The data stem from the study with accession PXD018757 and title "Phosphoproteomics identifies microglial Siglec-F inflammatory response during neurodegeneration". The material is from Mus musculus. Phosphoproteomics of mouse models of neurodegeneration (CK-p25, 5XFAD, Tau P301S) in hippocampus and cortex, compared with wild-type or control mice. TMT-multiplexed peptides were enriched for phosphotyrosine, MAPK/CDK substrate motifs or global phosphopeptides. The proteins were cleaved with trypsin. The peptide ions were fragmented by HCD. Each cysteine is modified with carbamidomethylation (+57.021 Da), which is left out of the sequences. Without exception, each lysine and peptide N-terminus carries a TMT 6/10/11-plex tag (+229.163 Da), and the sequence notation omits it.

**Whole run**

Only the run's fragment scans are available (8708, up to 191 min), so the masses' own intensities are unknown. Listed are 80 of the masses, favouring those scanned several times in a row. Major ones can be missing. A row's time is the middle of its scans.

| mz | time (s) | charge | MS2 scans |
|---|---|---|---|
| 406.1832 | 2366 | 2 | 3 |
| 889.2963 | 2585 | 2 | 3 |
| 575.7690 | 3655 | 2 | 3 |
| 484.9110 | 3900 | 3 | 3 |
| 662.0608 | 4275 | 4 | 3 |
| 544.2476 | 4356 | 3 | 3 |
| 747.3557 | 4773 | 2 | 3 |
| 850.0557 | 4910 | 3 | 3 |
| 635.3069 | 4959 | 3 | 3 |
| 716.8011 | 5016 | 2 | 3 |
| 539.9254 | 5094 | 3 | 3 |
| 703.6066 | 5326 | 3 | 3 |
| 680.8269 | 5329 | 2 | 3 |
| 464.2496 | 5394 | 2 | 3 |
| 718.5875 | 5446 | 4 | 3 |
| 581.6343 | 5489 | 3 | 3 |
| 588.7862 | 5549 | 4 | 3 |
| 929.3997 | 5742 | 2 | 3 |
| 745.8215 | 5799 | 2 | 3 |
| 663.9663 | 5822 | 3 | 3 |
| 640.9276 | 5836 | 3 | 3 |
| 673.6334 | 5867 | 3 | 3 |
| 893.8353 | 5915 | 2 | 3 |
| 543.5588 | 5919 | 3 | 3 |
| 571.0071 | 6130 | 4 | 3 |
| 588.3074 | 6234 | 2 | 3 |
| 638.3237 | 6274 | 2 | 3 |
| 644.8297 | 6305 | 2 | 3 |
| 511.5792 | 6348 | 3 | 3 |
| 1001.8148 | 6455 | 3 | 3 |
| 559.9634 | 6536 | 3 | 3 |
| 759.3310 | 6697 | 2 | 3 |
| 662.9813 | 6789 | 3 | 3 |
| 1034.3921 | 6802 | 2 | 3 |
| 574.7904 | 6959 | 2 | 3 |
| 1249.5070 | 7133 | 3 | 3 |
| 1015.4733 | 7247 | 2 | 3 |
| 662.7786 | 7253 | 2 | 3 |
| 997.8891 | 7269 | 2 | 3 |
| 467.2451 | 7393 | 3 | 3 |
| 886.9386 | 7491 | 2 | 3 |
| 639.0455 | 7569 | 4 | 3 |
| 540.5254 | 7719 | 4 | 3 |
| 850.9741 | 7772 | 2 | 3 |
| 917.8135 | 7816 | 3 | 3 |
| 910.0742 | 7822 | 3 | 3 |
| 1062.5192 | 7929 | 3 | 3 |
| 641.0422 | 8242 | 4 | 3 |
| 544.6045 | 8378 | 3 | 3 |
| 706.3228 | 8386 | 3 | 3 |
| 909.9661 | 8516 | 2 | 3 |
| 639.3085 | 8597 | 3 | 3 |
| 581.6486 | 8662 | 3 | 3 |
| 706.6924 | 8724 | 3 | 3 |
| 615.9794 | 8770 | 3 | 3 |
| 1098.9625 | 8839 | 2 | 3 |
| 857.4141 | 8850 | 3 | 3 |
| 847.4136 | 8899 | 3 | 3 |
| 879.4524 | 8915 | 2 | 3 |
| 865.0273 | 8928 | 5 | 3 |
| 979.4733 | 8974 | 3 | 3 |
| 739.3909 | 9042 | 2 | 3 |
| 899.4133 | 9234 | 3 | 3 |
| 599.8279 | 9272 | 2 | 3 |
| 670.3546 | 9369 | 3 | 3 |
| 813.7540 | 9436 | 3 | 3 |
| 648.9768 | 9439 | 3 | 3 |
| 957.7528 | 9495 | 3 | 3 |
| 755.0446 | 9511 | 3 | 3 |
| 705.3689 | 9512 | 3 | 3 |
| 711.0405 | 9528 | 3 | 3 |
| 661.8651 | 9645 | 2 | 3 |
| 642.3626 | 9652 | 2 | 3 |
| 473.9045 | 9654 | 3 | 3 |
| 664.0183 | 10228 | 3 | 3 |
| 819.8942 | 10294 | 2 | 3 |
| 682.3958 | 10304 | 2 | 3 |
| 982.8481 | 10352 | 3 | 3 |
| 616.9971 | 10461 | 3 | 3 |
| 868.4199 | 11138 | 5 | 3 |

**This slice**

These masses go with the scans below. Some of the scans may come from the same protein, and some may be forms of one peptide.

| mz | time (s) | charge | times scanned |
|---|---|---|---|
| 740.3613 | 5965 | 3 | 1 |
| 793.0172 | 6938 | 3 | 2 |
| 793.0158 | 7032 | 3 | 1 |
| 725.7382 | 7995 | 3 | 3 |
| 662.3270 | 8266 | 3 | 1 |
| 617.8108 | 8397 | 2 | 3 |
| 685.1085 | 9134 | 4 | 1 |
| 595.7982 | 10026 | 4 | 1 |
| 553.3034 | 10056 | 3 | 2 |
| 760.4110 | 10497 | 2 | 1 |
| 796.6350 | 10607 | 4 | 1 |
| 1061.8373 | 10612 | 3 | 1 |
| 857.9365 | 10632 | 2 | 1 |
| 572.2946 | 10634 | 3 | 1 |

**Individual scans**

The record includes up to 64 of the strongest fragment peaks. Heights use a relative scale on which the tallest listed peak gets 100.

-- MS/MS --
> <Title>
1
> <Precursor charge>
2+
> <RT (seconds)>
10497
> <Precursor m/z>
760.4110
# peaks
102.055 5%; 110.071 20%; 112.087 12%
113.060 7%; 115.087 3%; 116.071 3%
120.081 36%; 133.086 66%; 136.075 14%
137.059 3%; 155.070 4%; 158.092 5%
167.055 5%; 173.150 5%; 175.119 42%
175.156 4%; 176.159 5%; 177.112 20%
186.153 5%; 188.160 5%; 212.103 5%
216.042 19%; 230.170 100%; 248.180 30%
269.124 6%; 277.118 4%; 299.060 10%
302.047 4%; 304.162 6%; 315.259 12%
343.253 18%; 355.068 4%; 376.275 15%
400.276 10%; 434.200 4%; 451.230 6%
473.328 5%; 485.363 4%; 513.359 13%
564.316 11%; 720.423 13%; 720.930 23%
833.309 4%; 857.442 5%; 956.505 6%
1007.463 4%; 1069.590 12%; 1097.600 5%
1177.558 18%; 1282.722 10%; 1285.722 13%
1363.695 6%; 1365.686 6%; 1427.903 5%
Peak assignments: 175.12 y1 +R, 304.16 y2 +E, 451.23 y3 +F, 564.32 y4 +L, 1007.46 y7 +Y(+79.97)TV, 1177.56 y9 +GI, 343.25 b1 +L, 400.28 b2 +G, 513.36 b3 +I, 857.44 b5 +Y(+79.97)T, 956.51 b6 +V, 1069.59 b7 +L, 158.09 y1-17, 434.20 y3-17, 315.26 a1, 485.36 a3, 102.06 E immonium, 112.09 R-17 immonium, 120.08 F immonium, 136.08 Y immonium, 216.04 Y(ph) immonium, 230.17 intact tag
Rank 1: LGIY(+79.97)TVLFER [99%]
Source protein: Mitochondrial 2-oxoglutarate/malate carrier protein (Slc25a11, Q9CR62)

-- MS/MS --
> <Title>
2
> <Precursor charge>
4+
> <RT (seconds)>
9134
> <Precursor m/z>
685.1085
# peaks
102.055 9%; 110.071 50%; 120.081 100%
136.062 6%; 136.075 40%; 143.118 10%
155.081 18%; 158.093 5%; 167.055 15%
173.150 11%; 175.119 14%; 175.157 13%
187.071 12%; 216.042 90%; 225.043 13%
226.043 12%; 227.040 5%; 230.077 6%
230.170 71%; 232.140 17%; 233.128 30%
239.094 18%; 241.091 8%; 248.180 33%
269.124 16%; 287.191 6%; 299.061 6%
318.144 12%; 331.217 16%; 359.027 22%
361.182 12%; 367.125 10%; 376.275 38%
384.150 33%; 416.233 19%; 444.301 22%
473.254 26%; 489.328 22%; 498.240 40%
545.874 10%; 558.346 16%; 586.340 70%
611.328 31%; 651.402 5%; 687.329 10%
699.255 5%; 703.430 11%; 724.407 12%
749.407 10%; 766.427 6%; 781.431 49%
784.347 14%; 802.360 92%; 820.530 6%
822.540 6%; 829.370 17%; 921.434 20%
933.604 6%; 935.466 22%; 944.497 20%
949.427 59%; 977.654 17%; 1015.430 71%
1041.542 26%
Peak assignments: 376.28 y1 +K, 977.65 y4 +PFK, 489.33 y4^2, 545.87 y5^2 +L, 703.43 y8^2 +AED, 331.22 b1 +T, 444.30 b2 +L, 687.33 b3 +Y(+79.97), 802.36 b4 +D, 949.43 b5 +F, 784.35 b4-18, 921.43 a5, 269.12 internal-PGN, 384.15 internal-PGND, 102.06 E immonium, 120.08 F immonium, 136.08 Y immonium, 216.04 Y(ph) immonium, 230.17 intact tag
Rank 1: TLY(+79.97)DFPGNDAEDLPFKK [99%]
Source protein: Crk-like protein (Crkl, P47941)

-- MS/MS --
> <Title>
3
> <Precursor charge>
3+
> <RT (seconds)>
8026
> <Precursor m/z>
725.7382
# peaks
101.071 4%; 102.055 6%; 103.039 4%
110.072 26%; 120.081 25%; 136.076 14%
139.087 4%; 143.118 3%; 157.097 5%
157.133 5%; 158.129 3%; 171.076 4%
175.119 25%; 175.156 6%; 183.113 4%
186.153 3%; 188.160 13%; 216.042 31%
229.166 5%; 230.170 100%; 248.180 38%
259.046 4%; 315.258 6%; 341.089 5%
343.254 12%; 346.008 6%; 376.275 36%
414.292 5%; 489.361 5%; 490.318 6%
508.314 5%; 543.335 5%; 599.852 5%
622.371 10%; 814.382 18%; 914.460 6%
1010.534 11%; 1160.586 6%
Peak assignments: 376.28 y1 +K, 489.36 y2 +L, 1160.59 y7, 343.25 b1 +L, 414.29 b2 +A, 543.34 b3 +E, 508.31 b5^2 +KD, 622.37 b7^2 +LD, 914.46 y5-18, 315.26 a1, 102.06 E immonium, 136.08 Y immonium, 216.04 Y(ph) immonium, 230.17 intact tag
Rank 1: LAEKDLDEAY(+79.97)LK [99%]
Source protein: Protein shisa-7 (Shisa7, Q8C3Q5)

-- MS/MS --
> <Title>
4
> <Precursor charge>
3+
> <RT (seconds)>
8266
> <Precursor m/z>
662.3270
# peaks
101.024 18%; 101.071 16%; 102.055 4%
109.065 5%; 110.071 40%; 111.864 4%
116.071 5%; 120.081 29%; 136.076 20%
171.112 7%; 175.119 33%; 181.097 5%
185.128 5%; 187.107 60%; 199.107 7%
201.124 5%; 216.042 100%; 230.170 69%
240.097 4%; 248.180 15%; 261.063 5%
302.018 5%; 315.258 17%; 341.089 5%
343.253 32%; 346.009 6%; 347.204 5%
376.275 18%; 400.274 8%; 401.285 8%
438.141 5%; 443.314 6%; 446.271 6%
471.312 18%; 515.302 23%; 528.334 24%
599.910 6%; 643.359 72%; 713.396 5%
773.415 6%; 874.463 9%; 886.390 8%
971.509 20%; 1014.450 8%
Peak assignments: 175.12 y1 +R, 401.29 y3 +IL, 773.42 y6 +EQD, 874.46 y7 +T, 971.51 y8 +P, 343.25 b1 +I, 400.27 b2 +G, 471.31 b3 +A, 528.33 b4 +G, 643.36 b5 +D, 886.39 b6 +Y(+79.97), 1014.45 b7 +Q, 315.26 a1, 443.31 a3, 101.07 Q immonium, 102.06 E immonium, 136.08 Y immonium, 216.04 Y(ph) immonium, 230.17 intact tag
Rank 1: IGAGDY(+79.97)QPTEQDILR [99%]
Source protein: Guanine nucleotide-binding protein G(o) subunit alpha (Gnao1, P18872)

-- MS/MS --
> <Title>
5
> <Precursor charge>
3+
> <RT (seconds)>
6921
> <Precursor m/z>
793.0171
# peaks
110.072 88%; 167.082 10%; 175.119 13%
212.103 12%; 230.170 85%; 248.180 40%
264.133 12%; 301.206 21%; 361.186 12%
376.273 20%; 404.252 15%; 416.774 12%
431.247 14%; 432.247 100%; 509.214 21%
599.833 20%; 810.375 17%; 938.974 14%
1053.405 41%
Peak assignments: 175.12 y1 +R, 509.21 y4 +SCS, 810.38 y7 +STL, 1053.41 y8 +Y(+79.97), 301.21 b1 +A, 432.25 b2 +M, 404.25 a2, 110.07 H immonium, 230.17 intact tag
Rank 1: AMPPPS(+79.97)PSLHY(+79.97)STLSCSR [60%]; or AMPPPSPS(+79.97)LHY(+79.97)STLSCSR [30%]
Source protein: Protein shisa-7 (Shisa7, Q8C3Q5)

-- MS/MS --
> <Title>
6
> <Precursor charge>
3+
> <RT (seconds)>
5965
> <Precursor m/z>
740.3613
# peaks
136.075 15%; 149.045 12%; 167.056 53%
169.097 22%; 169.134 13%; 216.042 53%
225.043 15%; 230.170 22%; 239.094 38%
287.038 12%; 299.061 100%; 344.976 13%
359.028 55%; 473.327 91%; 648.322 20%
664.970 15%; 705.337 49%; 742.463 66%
Peak assignments: no ion series assigned
Rank 1: no reliable match

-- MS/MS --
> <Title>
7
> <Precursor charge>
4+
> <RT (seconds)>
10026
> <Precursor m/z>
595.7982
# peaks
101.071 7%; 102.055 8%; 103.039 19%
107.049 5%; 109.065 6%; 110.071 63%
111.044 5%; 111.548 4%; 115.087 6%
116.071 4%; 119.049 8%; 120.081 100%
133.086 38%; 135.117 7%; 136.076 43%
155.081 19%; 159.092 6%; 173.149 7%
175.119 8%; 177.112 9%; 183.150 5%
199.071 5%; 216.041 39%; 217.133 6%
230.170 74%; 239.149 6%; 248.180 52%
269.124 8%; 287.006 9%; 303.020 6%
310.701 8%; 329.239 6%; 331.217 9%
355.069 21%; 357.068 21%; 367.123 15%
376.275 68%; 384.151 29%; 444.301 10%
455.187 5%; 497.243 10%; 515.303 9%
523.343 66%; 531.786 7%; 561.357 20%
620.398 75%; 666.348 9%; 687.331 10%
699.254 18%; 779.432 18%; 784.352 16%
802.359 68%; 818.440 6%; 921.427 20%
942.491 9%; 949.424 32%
Compared with scan 2, the neutral mass is about 357.24 Da lighter. Shared peaks include scan 2's b1, b2, b3, b4, b5 and y1. Shifted by that mass, divided by the ion's charge: that scan's y4^2 to 310.70 (y3^2 here).
Peak assignments: 376.28 y1 +K, 523.34 y2 +F, 620.40 y3 +P, 310.70 y3^2, 331.22 b1 +T, 444.30 b2 +L, 687.33 b3 +Y(+79.97), 802.36 b4 +D, 949.42 b5 +F, 784.35 b4-18, 921.43 a5, 155.08 internal-PG, 269.12 internal-PGN, 384.15 internal-PGND, 455.19 internal-PGNDA, 102.06 E immonium, 120.08 F immonium, 136.08 Y immonium, 216.04 Y(ph) immonium, 230.17 intact tag
Rank 1: TLY(+79.97)DFPGNDAEDLPFK [99%]
Source protein: Crk-like protein (Crkl, P47941)

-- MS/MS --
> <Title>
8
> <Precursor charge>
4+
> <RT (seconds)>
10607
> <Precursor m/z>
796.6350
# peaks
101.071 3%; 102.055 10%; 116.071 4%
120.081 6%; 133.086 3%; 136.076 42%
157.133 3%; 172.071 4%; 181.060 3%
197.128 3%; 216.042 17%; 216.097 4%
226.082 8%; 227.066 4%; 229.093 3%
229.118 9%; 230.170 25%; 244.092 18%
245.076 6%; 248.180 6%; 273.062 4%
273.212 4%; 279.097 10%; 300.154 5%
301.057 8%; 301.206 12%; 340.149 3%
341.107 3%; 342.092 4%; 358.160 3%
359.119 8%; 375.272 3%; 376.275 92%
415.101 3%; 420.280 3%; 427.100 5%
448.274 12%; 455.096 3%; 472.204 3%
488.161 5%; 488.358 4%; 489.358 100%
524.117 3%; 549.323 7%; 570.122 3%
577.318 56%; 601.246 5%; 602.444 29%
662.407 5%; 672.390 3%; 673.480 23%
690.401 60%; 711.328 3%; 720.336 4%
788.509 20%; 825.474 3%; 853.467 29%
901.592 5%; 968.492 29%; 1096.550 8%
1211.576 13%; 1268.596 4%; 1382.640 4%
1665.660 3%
Peak assignments: 376.28 y1 +K, 489.36 y2 +L, 602.44 y3 +L, 673.48 y4 +A, 788.51 y5 +D, 901.59 y6 +L, 301.21 b1 +A, 448.27 b2 +F, 577.32 b3 +E, 690.40 b4 +L, 853.47 b5 +Y, 968.49 b6 +D, 1096.55 b7 +Q, 1211.58 b8 +D, 1268.60 b9 +G, 1382.64 b10 +N, 672.39 b4-18, 1665.66 b12-17, 273.21 a1, 420.28 a2, 549.32 a3, 662.41 a4, 825.47 a5, 172.07 internal-GN, 216.10 internal-DQ-28, 227.07 internal-DE-18, 229.09 internal-GNG, 229.12 internal-ID, 244.09 internal-DQ, 245.08 internal-DE, 273.06 internal-GY(+79.97)-28, 279.10 internal-YD, 300.15 internal-LDA, 301.06 internal-GY(+79.97), 340.15 internal-IDE-18, 358.16 internal-IDE, 359.12 internal-DQD, 415.10 internal-NGY(+79.97), 472.20 internal-IDEN, 488.16 internal-DENE, 101.07 Q immonium, 102.06 E immonium, 120.08 F immonium, 136.08 Y immonium, 216.04 Y(ph) immonium, 230.17 intact tag
Rank 1: AFELYDQDGNGY(+79.97)IDENELDALLK [99%]
Source protein: Calbindin (Calb1, P12658)

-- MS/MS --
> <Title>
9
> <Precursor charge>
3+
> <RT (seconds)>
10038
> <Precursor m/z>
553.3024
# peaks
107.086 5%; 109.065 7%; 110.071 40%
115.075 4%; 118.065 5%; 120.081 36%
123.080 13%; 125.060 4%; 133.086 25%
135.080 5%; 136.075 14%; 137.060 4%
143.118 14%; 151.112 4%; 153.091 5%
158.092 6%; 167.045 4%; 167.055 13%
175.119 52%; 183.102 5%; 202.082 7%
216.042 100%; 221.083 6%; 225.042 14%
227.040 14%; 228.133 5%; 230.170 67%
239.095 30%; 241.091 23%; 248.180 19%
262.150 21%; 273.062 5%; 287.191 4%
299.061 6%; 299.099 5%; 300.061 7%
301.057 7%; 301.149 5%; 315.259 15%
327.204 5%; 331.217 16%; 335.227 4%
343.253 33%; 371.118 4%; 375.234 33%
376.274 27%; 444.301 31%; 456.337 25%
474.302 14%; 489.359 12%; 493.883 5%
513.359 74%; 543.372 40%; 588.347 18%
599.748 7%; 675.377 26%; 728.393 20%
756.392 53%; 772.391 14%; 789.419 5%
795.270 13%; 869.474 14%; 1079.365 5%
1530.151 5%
Peak assignments: 175.12 y1 +R, 262.15 y2 +S, 375.23 y3 +L, 474.30 y4 +V, 588.35 y5 +N, 675.38 y6 +S, 789.42 y7 +N, 343.25 b1 +I, 456.34 b2 +L, 513.36 b3 +G, 756.39 b4 +Y(+79.97), 869.47 b5 +L, 158.09 y1-17, 772.39 y7-17, 315.26 a1, 728.39 a4, 301.15 internal-SNV, 327.20 internal-NVL, 136.08 Y immonium, 216.04 Y(ph) immonium, 230.17 intact tag
Rank 1: ILGY(+79.97)LNSNVLSR [99%]
Source protein: Sodium-dependent neutral amino acid transporter SLC6A17 (Slc6a17, Q8BJI1)

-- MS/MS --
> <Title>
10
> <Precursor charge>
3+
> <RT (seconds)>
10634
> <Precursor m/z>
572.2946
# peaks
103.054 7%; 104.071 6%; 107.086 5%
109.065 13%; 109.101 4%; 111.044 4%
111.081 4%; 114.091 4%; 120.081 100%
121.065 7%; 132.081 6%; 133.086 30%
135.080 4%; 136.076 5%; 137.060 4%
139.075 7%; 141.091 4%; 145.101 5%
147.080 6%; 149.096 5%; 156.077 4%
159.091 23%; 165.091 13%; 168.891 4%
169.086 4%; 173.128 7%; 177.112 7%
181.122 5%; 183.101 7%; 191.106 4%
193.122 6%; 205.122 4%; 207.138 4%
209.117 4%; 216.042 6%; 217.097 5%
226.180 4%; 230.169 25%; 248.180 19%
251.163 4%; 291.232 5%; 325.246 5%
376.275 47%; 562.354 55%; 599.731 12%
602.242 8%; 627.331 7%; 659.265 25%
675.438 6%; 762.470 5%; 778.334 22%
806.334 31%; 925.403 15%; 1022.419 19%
Peak assignments: 376.28 y1 +K, 562.35 y2 +W, 675.44 y3 +L, 762.47 y4 +S, 602.24 b2 +Y(+79.97)E, 659.27 b3 +G, 806.33 b4 +F, 1022.42 b6-18, 778.33 a4, 120.08 F immonium, 136.08 Y immonium, 159.09 W immonium, 216.04 Y(ph) immonium, 230.17 intact tag
Rank 1: Y(+79.97)EGFFSLWK [99%]
Source protein: Mitochondrial 2-oxoglutarate/malate carrier protein (Slc25a11, Q9CR62)

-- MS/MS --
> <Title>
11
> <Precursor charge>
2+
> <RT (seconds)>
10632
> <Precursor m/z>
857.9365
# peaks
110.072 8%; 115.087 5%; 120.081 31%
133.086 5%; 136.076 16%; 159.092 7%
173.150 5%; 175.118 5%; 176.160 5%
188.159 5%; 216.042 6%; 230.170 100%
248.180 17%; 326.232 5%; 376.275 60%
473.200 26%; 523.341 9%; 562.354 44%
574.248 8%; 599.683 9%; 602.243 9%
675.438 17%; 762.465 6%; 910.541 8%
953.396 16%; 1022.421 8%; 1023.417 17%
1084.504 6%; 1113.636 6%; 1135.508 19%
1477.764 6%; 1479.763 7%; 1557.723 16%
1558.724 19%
The same neutral mass as scan 10, in a different charge state and at about the same time. Shared peaks include that scan's b2, y1, y2, y3 and y4.
Peak assignments: 376.28 y1 +K, 562.35 y2 +W, 675.44 y3 +L, 762.47 y4 +S, 1113.64 y7 +GFF, 473.20 b1 +Y(+79.97), 602.24 b2 +E, 953.40 b5 +GFF, 1022.42 b6-18, 1135.51 b7-18, 574.25 a2, 120.08 F immonium, 136.08 Y immonium, 159.09 W immonium, 216.04 Y(ph) immonium, 230.17 intact tag
Rank 1: Y(+79.97)EGFFSLWK [99%]
Source protein: Mitochondrial 2-oxoglutarate/malate carrier protein (Slc25a11, Q9CR62)

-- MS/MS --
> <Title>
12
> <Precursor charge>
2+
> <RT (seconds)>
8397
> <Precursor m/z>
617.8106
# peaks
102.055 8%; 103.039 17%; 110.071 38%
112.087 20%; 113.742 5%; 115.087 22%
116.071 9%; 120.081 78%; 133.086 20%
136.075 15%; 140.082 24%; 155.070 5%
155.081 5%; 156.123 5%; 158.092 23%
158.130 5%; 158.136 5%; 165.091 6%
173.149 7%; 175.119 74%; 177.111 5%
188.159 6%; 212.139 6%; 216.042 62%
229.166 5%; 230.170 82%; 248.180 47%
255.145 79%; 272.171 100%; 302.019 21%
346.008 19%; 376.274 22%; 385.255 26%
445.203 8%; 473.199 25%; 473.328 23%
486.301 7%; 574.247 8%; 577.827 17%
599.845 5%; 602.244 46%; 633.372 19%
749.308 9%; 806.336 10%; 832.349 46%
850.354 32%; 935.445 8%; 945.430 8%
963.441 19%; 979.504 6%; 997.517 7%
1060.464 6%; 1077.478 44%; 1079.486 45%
Peak assignments: 175.12 y1 +R, 272.17 y2 +P, 385.26 y3 +L, 486.30 y4 +T, 633.37 y5 +F, 473.20 b1 +Y(+79.97), 602.24 b2 +E, 749.31 b3 +F, 850.35 b4 +T, 963.44 b5 +L, 158.09 y1-17, 255.15 y2-17, 832.35 b4-18, 945.43 b5-18, 445.20 a1, 574.25 a2, 935.45 a5, 102.06 E immonium, 112.09 R-17 immonium, 120.08 F immonium, 136.08 Y immonium, 216.04 Y(ph) immonium, 230.17 intact tag
Rank 1: Y(+79.97)EFTLPR [99%]
Source protein: Protein shisa-7 (Shisa7, Q8C3Q5)

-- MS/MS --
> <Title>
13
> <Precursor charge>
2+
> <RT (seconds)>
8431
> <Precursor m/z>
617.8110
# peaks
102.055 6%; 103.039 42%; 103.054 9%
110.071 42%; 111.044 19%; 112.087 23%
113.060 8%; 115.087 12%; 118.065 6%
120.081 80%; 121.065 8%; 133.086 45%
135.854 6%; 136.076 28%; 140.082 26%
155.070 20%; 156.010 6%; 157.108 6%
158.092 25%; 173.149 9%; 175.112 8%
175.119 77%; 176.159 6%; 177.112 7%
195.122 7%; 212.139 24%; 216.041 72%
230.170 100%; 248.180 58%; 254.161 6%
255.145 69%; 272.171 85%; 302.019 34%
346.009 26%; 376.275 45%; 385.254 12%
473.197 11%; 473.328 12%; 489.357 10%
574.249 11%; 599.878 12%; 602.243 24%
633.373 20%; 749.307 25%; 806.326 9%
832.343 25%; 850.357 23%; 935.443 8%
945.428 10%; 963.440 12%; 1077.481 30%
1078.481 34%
Same precursor as scan 12. Recurring here: that scan's b2, b3, b4, b5, y1, y2, y3 and y5.
Peak assignments: 175.12 y1 +R, 272.17 y2 +P, 385.25 y3 +L, 633.37 y5 +FT, 473.20 b1 +Y(+79.97), 602.24 b2 +E, 749.31 b3 +F, 850.36 b4 +T, 963.44 b5 +L, 157.11 y1-18, 158.09 y1-17, 254.16 y2-18, 255.15 y2-17, 832.34 b4-18, 945.43 b5-18, 574.25 a2, 935.44 a5, 102.06 E immonium, 112.09 R-17 immonium, 120.08 F immonium, 136.08 Y immonium, 216.04 Y(ph) immonium, 230.17 intact tag
Rank 1: Y(+79.97)EFTLPR [99%]
Source protein: Protein shisa-7 (Shisa7, Q8C3Q5)

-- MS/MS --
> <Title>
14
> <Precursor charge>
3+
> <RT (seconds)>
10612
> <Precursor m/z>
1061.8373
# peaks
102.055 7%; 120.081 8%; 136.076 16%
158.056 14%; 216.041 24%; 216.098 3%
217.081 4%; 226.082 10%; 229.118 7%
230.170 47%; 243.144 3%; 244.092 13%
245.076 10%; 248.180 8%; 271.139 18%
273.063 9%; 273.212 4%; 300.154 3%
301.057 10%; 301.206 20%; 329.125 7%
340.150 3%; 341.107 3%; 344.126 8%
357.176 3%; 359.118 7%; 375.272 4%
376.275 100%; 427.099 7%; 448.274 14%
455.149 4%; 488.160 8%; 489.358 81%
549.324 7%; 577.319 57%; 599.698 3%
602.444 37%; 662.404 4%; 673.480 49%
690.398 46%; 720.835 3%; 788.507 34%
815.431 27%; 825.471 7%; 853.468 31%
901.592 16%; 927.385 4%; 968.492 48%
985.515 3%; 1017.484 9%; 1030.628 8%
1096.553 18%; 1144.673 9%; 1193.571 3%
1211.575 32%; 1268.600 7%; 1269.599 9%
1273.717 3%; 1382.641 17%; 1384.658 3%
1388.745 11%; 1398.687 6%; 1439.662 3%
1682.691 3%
The same neutral mass as scan 8, in a different charge state and at about the same time. The peaks in common include scan 8's b9, b10, y1, y2, y3, y4, y5 and y6.
Peak assignments: 376.28 y1 +K, 489.36 y2 +L, 602.44 y3 +L, 673.48 y4 +A, 788.51 y5 +D, 901.59 y6 +L, 1030.63 y7 +E, 1144.67 y8 +N, 1273.72 y9 +E, 1388.75 y10 +D, 301.21 b1 +A, 448.27 b2 +F, 577.32 b3 +E, 690.40 b4 +L, 853.47 b5 +Y, 968.49 b6 +D, 1096.55 b7 +Q, 1211.58 b8 +D, 1268.60 b9 +G, 1382.64 b10 +N, 1439.66 b11 +G, 1682.69 b12 +Y(+79.97), 1193.57 b8-18, 273.21 a1, 549.32 a3, 662.40 a4, 825.47 a5, 216.10 internal-DQ-28, 217.08 internal-DE-28, 229.12 internal-ID, 244.09 internal-DQ, 245.08 internal-DE, 273.06 internal-GY(+79.97)-28, 300.15 internal-LDA, 301.06 internal-GY(+79.97), 357.18 internal-NEL, 359.12 internal-DQD, 488.16 internal-DENE, 102.06 E immonium, 120.08 F immonium, 136.08 Y immonium, 216.04 Y(ph) immonium, 230.17 intact tag, 1269.60 b9 iso1
Rank 1: AFELYDQDGNGY(+79.97)IDENELDALLK [90%]
Source protein: Calbindin (Calb1, P12658)

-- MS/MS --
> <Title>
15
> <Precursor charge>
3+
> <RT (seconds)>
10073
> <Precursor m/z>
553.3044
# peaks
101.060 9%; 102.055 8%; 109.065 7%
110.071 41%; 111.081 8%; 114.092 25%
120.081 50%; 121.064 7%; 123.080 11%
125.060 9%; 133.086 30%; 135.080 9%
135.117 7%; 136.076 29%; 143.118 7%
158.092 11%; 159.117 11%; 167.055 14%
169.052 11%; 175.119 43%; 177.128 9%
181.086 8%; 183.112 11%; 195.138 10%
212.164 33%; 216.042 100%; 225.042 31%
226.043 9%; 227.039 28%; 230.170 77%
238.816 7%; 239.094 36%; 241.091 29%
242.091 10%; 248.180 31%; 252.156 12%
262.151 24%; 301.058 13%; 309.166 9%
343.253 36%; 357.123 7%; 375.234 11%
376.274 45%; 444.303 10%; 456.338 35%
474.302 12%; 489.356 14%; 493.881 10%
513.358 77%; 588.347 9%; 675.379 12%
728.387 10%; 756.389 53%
The same precursor as scan 9. Shared peaks include scan 9's b3, b4, y1, y2, y3, y4, y5 and y6.
Peak assignments: 175.12 y1 +R, 262.15 y2 +S, 375.23 y3 +L, 474.30 y4 +V, 588.35 y5 +N, 675.38 y6 +S, 343.25 b1 +I, 456.34 b2 +L, 513.36 b3 +G, 756.39 b4 +Y(+79.97), 158.09 y1-17, 136.08 Y immonium, 216.04 Y(ph) immonium, 230.17 intact tag
Rank 1: ILGY(+79.97)LNSNVLSR [99%]
Source protein: Sodium-dependent neutral amino acid transporter SLC6A17 (Slc6a17, Q8BJI1)

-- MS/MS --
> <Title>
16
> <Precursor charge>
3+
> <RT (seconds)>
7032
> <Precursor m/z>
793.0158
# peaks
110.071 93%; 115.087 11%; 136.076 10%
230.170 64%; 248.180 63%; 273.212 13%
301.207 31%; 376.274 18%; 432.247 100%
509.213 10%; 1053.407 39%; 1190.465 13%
Peak assignments: 509.21 y4, 1053.41 y8, 1190.47 y9 +H, 301.21 b1 +A, 432.25 b2 +M, 273.21 a1, 110.07 H immonium, 136.08 Y immonium, 230.17 intact tag
Rank 1: AMPPPS(+79.97)PSLHY(+79.97)STLSCSR [65%]; or AMPPPSPS(+79.97)LHY(+79.97)STLSCSR [20%]
Source protein: Protein shisa-7 (Shisa7, Q8C3Q5)

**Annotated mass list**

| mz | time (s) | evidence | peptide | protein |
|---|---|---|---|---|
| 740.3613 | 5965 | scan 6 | unlabelled | - |
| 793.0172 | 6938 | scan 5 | AMPPPS(+79.97)PSLHY(+79.97)STLSCSR (site uncertain) | Shisa7 |
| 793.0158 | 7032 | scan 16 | AMPPPS(+79.97)PSLHY(+79.97)STLSCSR (site uncertain) | Shisa7 |
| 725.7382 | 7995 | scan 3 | LAEKDLDEAY(+79.97)LK | Shisa7 |
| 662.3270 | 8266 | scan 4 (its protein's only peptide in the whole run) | IGAGDY(+79.97)QPTEQDILR | Gnao1 (rests on one peptide) |
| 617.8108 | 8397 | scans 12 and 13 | Y(+79.97)EFTLPR | Shisa7 |
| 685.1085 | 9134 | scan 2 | TLY(+79.97)DFPGNDAEDLPFKK | Crkl |
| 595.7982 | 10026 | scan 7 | TLY(+79.97)DFPGNDAEDLPFK | Crkl |
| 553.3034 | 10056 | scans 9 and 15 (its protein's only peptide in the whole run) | ILGY(+79.97)LNSNVLSR | Slc6a17 (rests on one peptide) |
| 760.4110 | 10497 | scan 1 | LGIY(+79.97)TVLFER | Slc25a11 |
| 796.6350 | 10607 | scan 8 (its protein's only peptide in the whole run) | AFELYDQDGNGY(+79.97)IDENELDALLK | Calb1 (rests on one peptide) |
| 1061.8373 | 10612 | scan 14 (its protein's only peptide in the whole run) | AFELYDQDGNGY(+79.97)IDENELDALLK | Calb1 (rests on one peptide) |
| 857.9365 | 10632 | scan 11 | Y(+79.97)EGFFSLWK | Slc25a11 |
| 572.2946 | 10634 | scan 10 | Y(+79.97)EGFFSLWK | Slc25a11 |

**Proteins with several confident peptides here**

- Scans 1, 10 and 11: 2 peptides of Mitochondrial 2-oxoglutarate/malate carrier protein (Slc25a11, Q9CR62). These scans cover residues 99-108 and 272-280 of its 314 residues.
- Scans 2 and 7: 2 peptides of Crk-like protein (Crkl, P47941). These scans cover residues 130-146 of its 303 residues.
- Scans 3, 5, 12, 13 and 16: 3 peptides of Protein shisa-7 (Shisa7, Q8C3Q5). These scans cover residues 299-316, 345-356 and 419-425 of its 558 residues.